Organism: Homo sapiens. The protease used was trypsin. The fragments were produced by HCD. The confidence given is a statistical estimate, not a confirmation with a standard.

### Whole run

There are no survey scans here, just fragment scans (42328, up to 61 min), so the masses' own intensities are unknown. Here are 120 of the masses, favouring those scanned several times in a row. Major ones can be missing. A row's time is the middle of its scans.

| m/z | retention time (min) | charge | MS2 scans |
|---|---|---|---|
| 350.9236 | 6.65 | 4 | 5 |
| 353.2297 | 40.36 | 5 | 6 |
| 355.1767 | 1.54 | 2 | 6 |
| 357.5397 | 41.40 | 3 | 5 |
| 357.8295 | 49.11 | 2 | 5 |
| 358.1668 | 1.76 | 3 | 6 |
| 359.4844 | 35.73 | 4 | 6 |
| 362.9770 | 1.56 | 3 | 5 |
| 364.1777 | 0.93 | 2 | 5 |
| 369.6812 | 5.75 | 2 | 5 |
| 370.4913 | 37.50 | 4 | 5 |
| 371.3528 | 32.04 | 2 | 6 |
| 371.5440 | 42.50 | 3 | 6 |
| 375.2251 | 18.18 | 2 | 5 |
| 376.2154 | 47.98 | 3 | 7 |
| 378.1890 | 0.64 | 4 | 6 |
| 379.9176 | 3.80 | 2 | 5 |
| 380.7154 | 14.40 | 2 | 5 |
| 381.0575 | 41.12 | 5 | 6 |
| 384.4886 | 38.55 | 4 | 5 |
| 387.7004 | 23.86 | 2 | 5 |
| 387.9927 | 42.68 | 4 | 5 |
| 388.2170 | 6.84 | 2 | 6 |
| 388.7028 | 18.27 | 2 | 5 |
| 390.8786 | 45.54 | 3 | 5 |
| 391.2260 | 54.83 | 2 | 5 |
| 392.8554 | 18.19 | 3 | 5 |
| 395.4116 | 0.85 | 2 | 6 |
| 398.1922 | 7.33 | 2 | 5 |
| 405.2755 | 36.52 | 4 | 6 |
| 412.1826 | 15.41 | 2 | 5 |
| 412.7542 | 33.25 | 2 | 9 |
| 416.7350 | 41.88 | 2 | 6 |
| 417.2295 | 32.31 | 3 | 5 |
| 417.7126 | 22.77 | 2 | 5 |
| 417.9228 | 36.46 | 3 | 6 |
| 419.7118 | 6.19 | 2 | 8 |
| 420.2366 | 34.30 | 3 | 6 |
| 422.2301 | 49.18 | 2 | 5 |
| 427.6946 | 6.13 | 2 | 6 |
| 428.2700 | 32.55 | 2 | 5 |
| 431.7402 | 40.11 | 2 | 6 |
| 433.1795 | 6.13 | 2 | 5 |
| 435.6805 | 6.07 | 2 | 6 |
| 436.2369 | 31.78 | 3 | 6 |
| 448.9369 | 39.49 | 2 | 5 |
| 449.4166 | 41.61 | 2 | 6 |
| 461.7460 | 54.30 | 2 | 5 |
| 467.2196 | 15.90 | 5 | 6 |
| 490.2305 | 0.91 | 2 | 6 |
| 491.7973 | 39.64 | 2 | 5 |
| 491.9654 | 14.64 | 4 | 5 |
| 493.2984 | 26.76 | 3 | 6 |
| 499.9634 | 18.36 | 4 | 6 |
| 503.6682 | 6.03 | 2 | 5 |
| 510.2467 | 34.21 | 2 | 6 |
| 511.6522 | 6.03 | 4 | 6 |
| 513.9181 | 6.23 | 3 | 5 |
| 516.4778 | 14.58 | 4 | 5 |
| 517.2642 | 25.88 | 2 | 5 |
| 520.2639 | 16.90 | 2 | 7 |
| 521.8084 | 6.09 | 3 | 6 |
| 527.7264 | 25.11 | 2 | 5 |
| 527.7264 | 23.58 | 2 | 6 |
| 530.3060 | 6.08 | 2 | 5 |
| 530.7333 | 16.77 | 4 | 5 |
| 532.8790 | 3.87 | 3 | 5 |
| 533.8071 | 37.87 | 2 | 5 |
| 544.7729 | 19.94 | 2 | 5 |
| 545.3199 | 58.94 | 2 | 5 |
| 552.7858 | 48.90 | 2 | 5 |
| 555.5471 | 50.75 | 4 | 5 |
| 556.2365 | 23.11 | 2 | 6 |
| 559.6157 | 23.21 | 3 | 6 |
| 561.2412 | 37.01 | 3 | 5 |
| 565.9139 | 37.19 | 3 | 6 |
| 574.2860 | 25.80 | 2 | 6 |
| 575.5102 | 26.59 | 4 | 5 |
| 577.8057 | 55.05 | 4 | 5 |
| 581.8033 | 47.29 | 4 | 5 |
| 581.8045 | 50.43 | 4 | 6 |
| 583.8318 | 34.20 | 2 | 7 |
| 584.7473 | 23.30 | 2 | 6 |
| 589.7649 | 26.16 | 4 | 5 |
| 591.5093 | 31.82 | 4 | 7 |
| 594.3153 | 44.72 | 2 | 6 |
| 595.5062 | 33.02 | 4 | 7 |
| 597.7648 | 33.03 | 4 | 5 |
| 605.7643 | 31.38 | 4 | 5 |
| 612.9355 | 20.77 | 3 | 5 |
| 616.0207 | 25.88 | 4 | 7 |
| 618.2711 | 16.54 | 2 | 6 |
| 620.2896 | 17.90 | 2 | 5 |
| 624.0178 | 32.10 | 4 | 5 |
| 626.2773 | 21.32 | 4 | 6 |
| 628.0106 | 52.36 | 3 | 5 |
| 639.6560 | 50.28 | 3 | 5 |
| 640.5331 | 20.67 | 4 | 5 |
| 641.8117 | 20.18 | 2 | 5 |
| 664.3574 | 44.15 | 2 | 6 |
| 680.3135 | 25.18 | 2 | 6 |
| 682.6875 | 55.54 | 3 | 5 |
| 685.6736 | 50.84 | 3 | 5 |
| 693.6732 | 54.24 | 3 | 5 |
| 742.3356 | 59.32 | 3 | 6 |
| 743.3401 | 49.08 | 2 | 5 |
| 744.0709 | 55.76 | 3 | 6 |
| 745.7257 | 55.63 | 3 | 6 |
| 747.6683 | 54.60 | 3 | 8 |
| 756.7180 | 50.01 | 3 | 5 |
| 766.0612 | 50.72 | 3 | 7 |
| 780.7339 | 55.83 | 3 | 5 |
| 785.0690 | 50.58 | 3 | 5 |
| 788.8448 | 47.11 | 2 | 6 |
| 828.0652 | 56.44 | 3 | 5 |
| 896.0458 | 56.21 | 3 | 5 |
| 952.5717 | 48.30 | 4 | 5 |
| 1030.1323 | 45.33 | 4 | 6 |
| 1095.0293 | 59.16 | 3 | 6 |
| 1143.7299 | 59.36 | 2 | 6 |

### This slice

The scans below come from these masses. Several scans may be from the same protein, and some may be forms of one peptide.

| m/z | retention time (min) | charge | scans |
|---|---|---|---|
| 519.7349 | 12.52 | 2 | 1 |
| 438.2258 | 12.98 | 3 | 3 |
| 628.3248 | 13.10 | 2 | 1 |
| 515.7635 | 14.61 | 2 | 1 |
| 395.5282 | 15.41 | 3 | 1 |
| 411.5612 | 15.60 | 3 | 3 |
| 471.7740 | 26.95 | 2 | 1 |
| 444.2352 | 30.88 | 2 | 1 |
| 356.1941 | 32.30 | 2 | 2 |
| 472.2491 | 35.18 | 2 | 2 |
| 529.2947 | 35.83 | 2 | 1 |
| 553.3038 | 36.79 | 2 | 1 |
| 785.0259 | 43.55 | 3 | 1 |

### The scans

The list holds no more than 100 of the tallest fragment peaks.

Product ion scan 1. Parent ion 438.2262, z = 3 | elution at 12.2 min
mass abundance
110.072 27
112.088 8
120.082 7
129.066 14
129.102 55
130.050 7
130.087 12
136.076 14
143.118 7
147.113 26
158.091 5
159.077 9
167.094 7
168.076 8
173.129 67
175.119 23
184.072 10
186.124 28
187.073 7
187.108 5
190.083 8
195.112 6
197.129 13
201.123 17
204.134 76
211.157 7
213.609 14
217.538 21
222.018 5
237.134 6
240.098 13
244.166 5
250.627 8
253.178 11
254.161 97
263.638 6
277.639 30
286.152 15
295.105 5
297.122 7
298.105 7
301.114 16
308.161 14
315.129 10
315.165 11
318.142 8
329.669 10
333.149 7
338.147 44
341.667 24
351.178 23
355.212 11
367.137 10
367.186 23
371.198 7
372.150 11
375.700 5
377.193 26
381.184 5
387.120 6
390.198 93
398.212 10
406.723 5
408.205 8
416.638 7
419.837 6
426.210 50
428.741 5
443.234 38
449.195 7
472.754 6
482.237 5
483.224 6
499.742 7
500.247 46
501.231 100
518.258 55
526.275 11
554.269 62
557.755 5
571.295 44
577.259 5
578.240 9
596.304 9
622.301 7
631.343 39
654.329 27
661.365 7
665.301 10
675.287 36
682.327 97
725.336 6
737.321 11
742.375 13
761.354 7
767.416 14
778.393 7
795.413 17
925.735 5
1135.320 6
Annotated peaks: y1 (147.113) | y2 (204.134) | y3++ (167.094) | y4 (390.198) | y5 (518.258) | y6 (631.343) | b2 (254.161) | b3 (426.210) | b3++ (213.609) | b4 (554.269) | b4++ (277.639) | b5 (682.327) | b5++ (341.667) | b6 (795.413) | b6++ (398.212) | y1-H2O (129.102) | y1-NH3 (130.087) | y2-H2O (186.124) | y2-NH3 (187.108) | y3-H2O (315.165) | y5-H2O (500.247) | y5-NH3 (501.231) | y5-H2O++ (250.627) | y7-NH3 (742.375) | y7-H2O++ (371.198) | b2-NH3 (237.134) | b5-NH3 (665.301) | b6-NH3 (778.393) | b8-NH3++ (482.237) | a4 (526.275) | a5 (654.329) | a6 (767.416) | internal GE-CO (159.077) | internal GE (187.073) | internal QGE-H2O (297.122) | internal D[+57.0215]Q (301.114) | internal QGE (315.129) | internal QGEG (372.150) | Imm-R-NH3 (112.088)
Sequences that fit:
* RPD[+57.0215]QQLQGEGK | 0.50
* [+57.0215]-RPDQQLQGEGK | 0.40
The site of the modification is ambiguous.
From: SERPINE1 mRNA-binding protein 1 (SERBP1, Q8NC51)

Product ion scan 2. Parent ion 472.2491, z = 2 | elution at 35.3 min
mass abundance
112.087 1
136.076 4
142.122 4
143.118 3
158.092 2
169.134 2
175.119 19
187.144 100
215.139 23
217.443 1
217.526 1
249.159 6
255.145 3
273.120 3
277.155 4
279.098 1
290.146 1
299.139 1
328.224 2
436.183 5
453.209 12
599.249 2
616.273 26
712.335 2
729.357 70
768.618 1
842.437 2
Annotated peaks: y1 (175.119) | y2 (290.146) | y3 (453.209) | y4 (616.273) | y5 (729.357) | y6 (842.437) | b2 (215.139) | b3 (328.224) | y1-NH3 (158.092) | y2-NH3 (273.120) | y3-NH3 (436.183) | y4-NH3 (599.249) | y5-NH3 (712.335) | a2 (187.144) | internal LY-CO (249.159) | internal LY (277.155) | internal YD (279.098) | Imm-R-NH3 (112.087) | Imm-Y (136.076)
Sequences that fit:
* TILYYDR | 0.99
From: Isoform A of Ketohexokinase (KHK, P50053-2)

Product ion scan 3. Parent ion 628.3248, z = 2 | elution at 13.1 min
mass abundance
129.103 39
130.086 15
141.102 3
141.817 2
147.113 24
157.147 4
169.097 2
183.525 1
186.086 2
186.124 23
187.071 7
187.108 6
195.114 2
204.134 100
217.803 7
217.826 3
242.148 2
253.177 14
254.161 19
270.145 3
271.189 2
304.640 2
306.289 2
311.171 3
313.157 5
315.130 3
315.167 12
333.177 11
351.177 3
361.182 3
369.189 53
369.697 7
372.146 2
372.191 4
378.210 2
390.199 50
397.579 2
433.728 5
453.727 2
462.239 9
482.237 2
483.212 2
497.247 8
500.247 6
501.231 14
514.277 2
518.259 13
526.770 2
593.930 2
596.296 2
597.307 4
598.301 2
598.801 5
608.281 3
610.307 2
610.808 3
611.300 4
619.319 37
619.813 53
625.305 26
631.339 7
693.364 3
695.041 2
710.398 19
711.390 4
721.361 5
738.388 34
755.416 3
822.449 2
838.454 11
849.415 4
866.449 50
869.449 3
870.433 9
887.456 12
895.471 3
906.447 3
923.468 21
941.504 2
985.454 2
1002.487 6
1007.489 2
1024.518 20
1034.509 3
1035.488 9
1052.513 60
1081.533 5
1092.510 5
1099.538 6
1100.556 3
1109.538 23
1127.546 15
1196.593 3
Annotated peaks: y1 (147.113) | y2 (204.134) | y3 (333.177) | y4 (390.199) | y5 (518.259) | y6 (631.339) | y8 (887.456) | y9 (1002.487) | y10 (1099.538) | b2 (254.161) | b3 (369.189) | b4 (497.247) | b5 (625.305) | b5++ (313.157) | b6 (738.388) | b6++ (369.697) | b7 (866.449) | b7++ (433.728) | b8 (923.468) | b8++ (462.239) | b9 (1052.513) | b10 (1109.538) | y1-H2O (129.103) | y1-NH3 (130.086) | y2-H2O (186.124) | y2-NH3 (187.108) | y3-H2O (315.167) | y4-H2O (372.191) | y5-H2O (500.247) | y5-NH3 (501.231) | y8-H2O (869.449) | y8-NH3 (870.433) | y9-NH3 (985.454) | y10-H2O (1081.533) | b3-H2O (351.177) | b5-NH3 (608.281) | b5-NH3++ (304.640) | b6-NH3 (721.361) | b6-NH3++ (361.182) | b7-NH3 (849.415) | b8-NH3 (906.447) | b8-NH3++ (453.727) | b9-H2O (1034.509) | b9-NH3 (1035.488) | b10-NH3 (1092.510) | a5 (597.307) | a6 (710.398) | a7 (838.454) | a8 (895.471) | a9 (1024.518) | prec-H2O++ (619.319) | prec-NH3++ (619.813) | internal QG (186.086) | internal GE (187.071) | internal QL (242.148) | internal QGE (315.130)
Sequences that fit:
* RPDQQLQGEGK | 0.99
From: SERPINE1 mRNA-binding protein 1 (SERBP1, Q8NC51)

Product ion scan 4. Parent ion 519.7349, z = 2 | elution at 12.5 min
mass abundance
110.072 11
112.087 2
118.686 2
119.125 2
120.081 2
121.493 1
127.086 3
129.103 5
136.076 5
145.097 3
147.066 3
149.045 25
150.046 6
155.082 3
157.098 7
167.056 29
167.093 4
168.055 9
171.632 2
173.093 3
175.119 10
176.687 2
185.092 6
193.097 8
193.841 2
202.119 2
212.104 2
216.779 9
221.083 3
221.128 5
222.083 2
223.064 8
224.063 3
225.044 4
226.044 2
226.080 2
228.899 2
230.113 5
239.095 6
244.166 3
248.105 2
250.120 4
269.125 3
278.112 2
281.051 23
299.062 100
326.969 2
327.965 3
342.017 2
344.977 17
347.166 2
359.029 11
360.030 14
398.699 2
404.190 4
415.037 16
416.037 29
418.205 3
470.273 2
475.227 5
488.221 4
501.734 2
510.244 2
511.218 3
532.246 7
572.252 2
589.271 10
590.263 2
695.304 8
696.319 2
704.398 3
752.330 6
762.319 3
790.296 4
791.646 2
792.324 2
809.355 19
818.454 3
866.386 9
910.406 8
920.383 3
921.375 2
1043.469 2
Annotated peaks: y1 (175.119) | y2 (347.166) | y3 (404.190) | y4 (475.227) | y5 (589.271) | y6 (752.330) | y7 (866.386) | b2 (173.093) | y5-NH3 (572.252) | b2-H2O (155.082) | b3-H2O (269.125) | a2 (145.097) | prec-NH3++ (511.218) | Imm-R-NH3 (112.087) | Imm-Y (136.076)
Sequences that fit:
* ATNYNAGD[+57.0215]R | 0.30
* [+57.0215]-ATNYNAGDR | 0.10
The site of the modification is ambiguous.
From: Lysozyme C (LYZ, P61626), if the peptide is right

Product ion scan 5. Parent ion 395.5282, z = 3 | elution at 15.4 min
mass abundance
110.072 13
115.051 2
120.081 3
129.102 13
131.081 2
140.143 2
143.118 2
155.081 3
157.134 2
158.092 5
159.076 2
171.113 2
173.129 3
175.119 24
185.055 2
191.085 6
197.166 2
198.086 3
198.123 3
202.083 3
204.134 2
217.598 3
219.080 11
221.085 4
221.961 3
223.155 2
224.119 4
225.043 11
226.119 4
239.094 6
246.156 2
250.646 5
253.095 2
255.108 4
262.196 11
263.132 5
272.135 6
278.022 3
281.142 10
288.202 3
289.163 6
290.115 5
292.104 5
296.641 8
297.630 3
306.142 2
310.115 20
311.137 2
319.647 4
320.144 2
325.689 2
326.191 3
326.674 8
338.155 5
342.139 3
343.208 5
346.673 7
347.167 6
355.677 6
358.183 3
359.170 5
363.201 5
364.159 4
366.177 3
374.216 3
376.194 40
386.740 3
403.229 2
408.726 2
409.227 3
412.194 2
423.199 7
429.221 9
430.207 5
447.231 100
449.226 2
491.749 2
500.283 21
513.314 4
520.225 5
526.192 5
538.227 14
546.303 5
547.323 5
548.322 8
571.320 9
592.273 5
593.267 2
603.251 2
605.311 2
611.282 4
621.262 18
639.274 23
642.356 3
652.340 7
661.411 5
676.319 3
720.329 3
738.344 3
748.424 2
Annotated peaks: y1 (175.119) | y5 (639.274) | y5++ (320.144) | y6 (738.344) | b3 (376.194) | b4 (447.231) | b5 (546.303) | y1-NH3 (158.092) | y5-H2O (621.262) | y5-H2O++ (311.137) | y6-H2O (720.329) | b3-H2O (358.183) | b4-H2O (429.221) | Imm-F (120.081)
Sequences that fit:
* DFLAVM[+15.9949]TDTR | 0.50
From: Spermatogenesis-associated protein 21 (SPATA21, Q7Z572), if the peptide is right

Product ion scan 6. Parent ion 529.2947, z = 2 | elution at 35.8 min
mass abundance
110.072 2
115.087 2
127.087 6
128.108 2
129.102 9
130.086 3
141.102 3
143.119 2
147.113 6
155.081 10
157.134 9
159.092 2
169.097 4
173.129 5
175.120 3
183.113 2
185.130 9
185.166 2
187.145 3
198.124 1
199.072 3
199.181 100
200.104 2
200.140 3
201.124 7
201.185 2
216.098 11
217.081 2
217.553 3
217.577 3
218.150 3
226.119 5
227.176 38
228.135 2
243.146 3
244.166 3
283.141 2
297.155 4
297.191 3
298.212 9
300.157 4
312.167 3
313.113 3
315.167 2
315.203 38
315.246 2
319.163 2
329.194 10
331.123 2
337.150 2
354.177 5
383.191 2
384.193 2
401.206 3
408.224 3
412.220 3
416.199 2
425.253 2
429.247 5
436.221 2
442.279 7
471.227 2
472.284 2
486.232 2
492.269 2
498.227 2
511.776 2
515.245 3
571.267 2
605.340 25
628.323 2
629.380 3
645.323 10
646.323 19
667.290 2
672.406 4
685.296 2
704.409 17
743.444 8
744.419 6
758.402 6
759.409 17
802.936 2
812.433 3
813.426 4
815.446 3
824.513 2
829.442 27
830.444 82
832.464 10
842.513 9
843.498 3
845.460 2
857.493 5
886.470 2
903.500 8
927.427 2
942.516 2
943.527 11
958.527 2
Annotated peaks: y1 (175.120) | y3 (329.194) | y4 (442.279) | y5 (605.340) | y6 (704.409) | y7 (832.464) | y8 (903.500) | b2 (155.081) | b3 (226.119) | b4 (354.177) | y3-NH3 (312.167) | y4-NH3 (425.253) | y7-NH3 (815.446) | y7-NH3++ (408.224) | y8-NH3 (886.470) | y9-NH3++ (492.269) | b4-NH3 (337.150) | b5-NH3 (436.221) | a2 (127.087) | a3 (198.124)
Sequences that fit:
* GPAQVYLPGR | 0.99
From: Glutamate-rich WD repeat-containing protein 1 (GRWD1, Q9BQ67)

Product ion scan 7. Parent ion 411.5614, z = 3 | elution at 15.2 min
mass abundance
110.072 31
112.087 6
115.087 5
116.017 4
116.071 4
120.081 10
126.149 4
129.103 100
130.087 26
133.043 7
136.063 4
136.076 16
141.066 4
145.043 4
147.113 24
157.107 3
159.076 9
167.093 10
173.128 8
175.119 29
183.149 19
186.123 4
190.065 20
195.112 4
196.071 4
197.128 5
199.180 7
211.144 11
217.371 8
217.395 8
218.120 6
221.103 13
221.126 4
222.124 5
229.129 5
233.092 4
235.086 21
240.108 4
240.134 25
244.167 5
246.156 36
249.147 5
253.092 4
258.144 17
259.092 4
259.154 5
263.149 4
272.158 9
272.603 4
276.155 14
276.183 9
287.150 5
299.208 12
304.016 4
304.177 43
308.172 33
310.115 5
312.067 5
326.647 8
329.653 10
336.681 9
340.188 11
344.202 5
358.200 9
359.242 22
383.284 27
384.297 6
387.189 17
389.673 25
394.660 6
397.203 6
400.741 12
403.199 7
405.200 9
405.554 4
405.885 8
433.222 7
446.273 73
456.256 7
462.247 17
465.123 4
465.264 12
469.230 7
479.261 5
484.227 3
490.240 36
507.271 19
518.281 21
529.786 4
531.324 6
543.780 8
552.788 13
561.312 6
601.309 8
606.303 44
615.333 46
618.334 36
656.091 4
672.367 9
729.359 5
Annotated peaks: y1 (147.113) | y2 (276.155) | y3 (405.200) | y4 (518.281) | y5 (615.333) | y5++ (308.172) | b2 (304.177) | b3 (490.240) | b4 (618.334) | b5++ (358.200) | b7++ (479.261) | b8++ (543.780) | y1-H2O (129.103) | y1-NH3 (130.087) | y2-H2O (258.144) | y3-H2O (387.189) | y8-H2O++ (529.786) | b2-NH3 (287.150) | b4-NH3 (601.309) | a2 (276.183) | a3 (462.247) | prec-H2O+++ (405.554) | prec-NH3+++ (405.885) | internal PLE (340.188) | internal PLEE (469.230) | Imm-R-NH3 (112.087) | Imm-F (120.081)
Sequences that fit:
* RFE[+57.0215]KPLEEK | 0.65
* RFEK[+57.0215]PLEEK | 0.10
The site of the modification is ambiguous.
From: SERPINE1 mRNA-binding protein 1 (SERBP1, Q8NC51), if the peptide is right

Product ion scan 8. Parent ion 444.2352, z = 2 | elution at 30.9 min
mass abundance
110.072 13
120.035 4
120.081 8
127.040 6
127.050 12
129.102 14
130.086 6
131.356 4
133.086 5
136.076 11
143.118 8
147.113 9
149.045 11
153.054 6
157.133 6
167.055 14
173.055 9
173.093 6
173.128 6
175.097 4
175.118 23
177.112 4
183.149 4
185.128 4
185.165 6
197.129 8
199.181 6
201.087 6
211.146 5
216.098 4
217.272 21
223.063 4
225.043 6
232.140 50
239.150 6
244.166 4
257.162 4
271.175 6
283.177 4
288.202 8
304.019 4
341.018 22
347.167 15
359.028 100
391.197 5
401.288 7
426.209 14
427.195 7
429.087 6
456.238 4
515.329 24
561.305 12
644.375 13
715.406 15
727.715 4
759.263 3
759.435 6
Annotated peaks: y1 (175.118) | y2 (288.202) | y3 (401.288) | y4 (515.329) | y5 (644.375) | y6 (715.406) | b2 (173.055) | y2-NH3 (271.175) | a3 (216.098)
Sequences that fit:
* GDAENLLR | 0.99
From: SH2 domain-containing adapter protein B (SHB, Q15464)

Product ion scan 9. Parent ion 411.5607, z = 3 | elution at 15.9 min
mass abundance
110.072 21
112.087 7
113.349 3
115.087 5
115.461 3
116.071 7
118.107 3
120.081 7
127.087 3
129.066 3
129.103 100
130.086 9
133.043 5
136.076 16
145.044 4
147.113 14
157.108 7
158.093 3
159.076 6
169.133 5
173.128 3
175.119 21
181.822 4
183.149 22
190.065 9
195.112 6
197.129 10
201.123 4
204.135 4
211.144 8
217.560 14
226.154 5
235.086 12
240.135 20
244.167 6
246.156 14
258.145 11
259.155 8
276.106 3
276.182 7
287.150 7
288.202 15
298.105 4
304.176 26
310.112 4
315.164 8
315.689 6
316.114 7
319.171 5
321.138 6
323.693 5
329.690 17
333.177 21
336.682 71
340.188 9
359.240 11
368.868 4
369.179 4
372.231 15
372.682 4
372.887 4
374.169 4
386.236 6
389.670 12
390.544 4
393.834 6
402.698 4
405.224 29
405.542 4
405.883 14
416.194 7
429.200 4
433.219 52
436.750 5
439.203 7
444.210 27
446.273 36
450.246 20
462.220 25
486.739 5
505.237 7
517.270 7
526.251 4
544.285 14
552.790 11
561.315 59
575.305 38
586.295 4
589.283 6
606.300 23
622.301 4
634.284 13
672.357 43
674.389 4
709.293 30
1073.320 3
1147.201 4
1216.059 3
Annotated peaks: y1 (147.113) | y2 (333.177) | y3 (462.220) | y4 (575.305) | y5 (672.357) | y5++ (336.682) | b2 (304.176) | b3 (433.219) | b4 (561.315) | b5++ (329.690) | y1-H2O (129.103) | y1-NH3 (130.086) | y2-H2O (315.164) | y3-H2O (444.210) | b2-NH3 (287.150) | b3-NH3 (416.194) | b4-NH3 (544.285) | a2 (276.182) | a3 (405.224) | prec-NH3+++ (405.883) | internal PL-CO (183.149) | internal PL (211.144) | internal KP (226.154) | internal EK-H2O (240.135) | internal EK (258.145) | internal EE[+57.0215]-H2O (298.105) | internal EE[+57.0215] (316.114) | internal PLE (340.188) | internal LEE[+57.0215] (429.200) | internal PLEE[+57.0215] (526.251) | Imm-R-NH3 (112.087) | Imm-F (120.081)
Sequences that fit:
* RFEKPLEE[+57.0215]K | 0.75
From: SERPINE1 mRNA-binding protein 1 (SERBP1, Q8NC51), if the peptide is right

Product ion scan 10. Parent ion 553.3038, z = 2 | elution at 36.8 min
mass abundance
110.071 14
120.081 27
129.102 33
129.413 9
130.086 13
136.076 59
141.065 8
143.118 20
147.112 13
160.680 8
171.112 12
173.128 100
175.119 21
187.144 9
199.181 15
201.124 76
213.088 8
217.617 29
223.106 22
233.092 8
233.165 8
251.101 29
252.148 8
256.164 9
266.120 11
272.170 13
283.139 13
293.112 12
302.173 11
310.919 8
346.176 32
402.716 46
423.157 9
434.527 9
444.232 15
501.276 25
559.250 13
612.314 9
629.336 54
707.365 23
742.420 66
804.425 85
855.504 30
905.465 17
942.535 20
Annotated peaks: y1 (175.119) | y2 (272.170) | y4 (501.276) | y5 (629.336) | y6 (742.420) | y7 (855.504) | y8 (942.535) | b2 (251.101) | y5-NH3 (612.314) | b2-H2O (233.092) | b3-H2O (346.176) | a2 (223.106) | Imm-Y (136.076)
Sequences that fit:
* YSILQQTPR | 0.99
From: Desmocollin-3 (DSC3, Q14574), a common contaminant

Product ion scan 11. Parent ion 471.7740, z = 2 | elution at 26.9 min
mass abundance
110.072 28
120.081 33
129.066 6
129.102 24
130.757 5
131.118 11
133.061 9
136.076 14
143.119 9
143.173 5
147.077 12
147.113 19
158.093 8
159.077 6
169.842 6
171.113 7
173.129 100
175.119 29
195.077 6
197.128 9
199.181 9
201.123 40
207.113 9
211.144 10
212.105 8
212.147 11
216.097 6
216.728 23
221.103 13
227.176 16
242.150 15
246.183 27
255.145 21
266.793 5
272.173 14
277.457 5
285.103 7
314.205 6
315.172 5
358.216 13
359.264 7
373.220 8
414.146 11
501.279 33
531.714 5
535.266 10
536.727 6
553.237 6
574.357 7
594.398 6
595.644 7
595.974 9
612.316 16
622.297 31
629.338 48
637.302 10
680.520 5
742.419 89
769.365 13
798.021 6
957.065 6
Relative to scan 10, this peptide measures about 163.06 Da lighter. Recurring here: scan 10's y1, y2, y4, y5 and y6.
Annotated peaks: y1 (175.119) | y2 (272.173) | y3 (373.220) | y4 (501.279) | y5 (629.338) | y5++ (315.172) | y6 (742.419) | b2 (201.123) | b3 (314.205) | y1-NH3 (158.093) | y2-NH3 (255.145) | y5-NH3 (612.316) | a2 (173.129) | internal IL-CO (199.181) | internal IL (227.176) | internal LQ (242.150)
Sequences that fit:
* SILQQTPR | 0.99
From: Desmocollin-3 (DSC3, Q14574), a common contaminant

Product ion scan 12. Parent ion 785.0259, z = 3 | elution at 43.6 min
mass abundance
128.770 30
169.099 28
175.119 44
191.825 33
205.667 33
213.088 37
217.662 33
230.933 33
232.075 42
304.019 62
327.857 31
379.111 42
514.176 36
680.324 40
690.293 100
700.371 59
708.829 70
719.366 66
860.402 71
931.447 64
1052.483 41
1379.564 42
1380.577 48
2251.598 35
Annotated peaks: y1 (175.119) | y12++ (708.829) | b2 (232.075) | b3 (379.111) | y19-H2O++ (1052.483)
Sequences that fit:
* AC[+57.0215]M[+15.9949]LTTATAHDGDVNVISW[+31.9898]SR | 0.35
From: Glutamate-rich WD repeat-containing protein 1 (GRWD1, Q9BQ67), if the peptide is right

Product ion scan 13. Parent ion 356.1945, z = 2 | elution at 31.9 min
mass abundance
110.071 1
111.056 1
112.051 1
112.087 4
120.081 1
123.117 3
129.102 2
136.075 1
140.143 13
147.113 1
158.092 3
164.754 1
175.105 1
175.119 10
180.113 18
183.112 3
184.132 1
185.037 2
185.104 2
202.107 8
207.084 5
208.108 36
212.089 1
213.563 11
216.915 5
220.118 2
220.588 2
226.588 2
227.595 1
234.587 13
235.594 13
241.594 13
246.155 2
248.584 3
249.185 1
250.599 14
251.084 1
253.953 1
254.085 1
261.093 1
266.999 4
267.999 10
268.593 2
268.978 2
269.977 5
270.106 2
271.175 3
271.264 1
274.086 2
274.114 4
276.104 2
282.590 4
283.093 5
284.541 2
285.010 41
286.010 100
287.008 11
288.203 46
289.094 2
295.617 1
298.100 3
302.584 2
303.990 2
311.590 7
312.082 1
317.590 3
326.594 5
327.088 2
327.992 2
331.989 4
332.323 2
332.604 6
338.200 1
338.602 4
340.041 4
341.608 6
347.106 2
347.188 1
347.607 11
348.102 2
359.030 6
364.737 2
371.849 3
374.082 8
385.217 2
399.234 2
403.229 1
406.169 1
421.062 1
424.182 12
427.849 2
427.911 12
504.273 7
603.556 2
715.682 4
Annotated peaks: y1 (175.119) | y2 (288.203) | b3 (270.106) | b5 (424.182) | y1-NH3 (158.092) | y2-NH3 (271.175) | b5-H2O (406.169) | prec-H2O++ (347.188) | Imm-R-NH3 (112.087)
Sequences that fit:
* DGPPGLR | 0.55
From: Collagen alpha-1(V) chain (COL5A1, P20908), if the peptide is right

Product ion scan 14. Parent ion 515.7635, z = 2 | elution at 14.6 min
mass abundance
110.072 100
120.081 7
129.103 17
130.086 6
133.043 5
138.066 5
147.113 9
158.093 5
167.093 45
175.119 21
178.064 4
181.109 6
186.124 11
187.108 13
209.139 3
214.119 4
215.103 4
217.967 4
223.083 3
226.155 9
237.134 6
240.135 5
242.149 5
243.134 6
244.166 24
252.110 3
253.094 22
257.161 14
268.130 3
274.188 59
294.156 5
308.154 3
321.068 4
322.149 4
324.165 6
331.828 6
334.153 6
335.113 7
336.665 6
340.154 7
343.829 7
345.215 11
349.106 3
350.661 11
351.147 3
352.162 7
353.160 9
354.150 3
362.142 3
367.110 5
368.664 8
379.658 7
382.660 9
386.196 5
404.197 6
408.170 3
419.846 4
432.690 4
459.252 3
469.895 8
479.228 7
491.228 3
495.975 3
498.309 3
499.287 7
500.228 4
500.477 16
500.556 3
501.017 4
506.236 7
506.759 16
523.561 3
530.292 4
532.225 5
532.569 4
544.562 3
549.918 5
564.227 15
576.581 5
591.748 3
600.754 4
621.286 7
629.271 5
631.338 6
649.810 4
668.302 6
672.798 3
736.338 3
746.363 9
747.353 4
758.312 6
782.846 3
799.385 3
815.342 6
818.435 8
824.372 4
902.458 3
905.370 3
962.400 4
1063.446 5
Annotated peaks: y1 (147.113) | y3 (345.215) | y4 (459.252) | y5 (530.292) | y6 (631.338) | y7 (746.363) | y9 (902.458) | y1-H2O (129.103) | y1-NH3 (130.086) | b3-NH3 (268.130) | b7-H2O (668.302) | a2 (158.093) | a3 (257.161) | prec-H2O++ (506.759)
Sequences that fit:
* QGVDTANPTK | 0.80
* QGVDTANTPK | 0.05
Two adjacent residues could be the other way round.

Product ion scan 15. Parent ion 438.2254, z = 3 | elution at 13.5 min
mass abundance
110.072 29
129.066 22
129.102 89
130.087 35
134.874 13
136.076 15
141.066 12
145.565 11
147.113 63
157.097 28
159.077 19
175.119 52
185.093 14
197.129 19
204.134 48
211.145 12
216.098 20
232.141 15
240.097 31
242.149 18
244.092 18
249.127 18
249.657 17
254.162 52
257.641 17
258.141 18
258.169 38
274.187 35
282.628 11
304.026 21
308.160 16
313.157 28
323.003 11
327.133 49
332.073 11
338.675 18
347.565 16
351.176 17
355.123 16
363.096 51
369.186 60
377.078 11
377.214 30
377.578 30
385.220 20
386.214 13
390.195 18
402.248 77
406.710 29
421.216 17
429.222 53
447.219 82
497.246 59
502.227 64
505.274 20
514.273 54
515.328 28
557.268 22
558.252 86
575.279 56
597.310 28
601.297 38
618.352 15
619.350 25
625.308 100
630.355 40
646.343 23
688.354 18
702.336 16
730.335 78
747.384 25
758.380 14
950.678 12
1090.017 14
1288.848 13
Relative to scan 3, the neutral mass is about 57.02 Da heavier. Recurring here: scan 3's b2, b3, b4, b5, b5++, y1 and y2. Moved by the same mass: that scan's y3 to 390.195, y4 to 447.219, y5 to 575.279, y6 to 688.354.
Annotated peaks: y1 (147.113) | y2 (204.134) | y3 (390.195) | y4 (447.219) | y5 (575.279) | y6 (688.354) | b2 (254.162) | b3 (369.186) | b4 (497.246) | b4++ (249.127) | b5 (625.308) | b5++ (313.157) | y1-H2O (129.102) | y1-NH3 (130.087) | y5-H2O (557.268) | y5-NH3 (558.252) | b3-H2O (351.176) | a5 (597.310)
Sequences that fit:
* RPDQQLQGE[+57.0215]GK | 0.90
From: SERPINE1 mRNA-binding protein 1 (SERBP1, Q8NC51)

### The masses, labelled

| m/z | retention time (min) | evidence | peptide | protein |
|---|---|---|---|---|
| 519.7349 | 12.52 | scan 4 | ATNYNAGD[+57.0215]R (only a guess) | LYZ, if the peptide is right |
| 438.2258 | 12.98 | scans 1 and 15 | RPDQQLQGE[+57.0215]GK | SERBP1 |
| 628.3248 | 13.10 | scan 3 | RPDQQLQGEGK | SERBP1 |
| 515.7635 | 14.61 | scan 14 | QGVDTANPTK (uncertain) | - |
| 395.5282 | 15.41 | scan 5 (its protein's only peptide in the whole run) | DFLAVM[+15.9949]TDTR (only a guess) | SPATA21, if the peptide is right (rests on one peptide) |
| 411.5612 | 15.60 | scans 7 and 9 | RFEKPLEE[+57.0215]K (uncertain) | SERBP1, if the peptide is right |
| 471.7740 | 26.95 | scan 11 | SILQQTPR | DSC3, a contaminant |
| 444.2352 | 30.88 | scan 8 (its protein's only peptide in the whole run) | GDAENLLR | SHB (rests on one peptide) |
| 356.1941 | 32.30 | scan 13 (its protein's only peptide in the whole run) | DGPPGLR (uncertain) | COL5A1, if the peptide is right (rests on one peptide) |
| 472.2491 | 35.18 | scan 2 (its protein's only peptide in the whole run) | TILYYDR | KHK (rests on one peptide) |
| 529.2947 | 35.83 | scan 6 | GPAQVYLPGR | GRWD1 |
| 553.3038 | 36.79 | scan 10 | YSILQQTPR | DSC3, a contaminant |
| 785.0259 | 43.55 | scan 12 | AC[+57.0215]M[+15.9949]LTTATAHDGDVNVISW[+31.9898]SR (only a guess) | GRWD1, if the peptide is right |

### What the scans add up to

- Scans 10 and 11: 2 peptides of Desmocollin-3 (DSC3, Q14574), a common contaminant. These scans cover residues 282-290 of its 896 residues.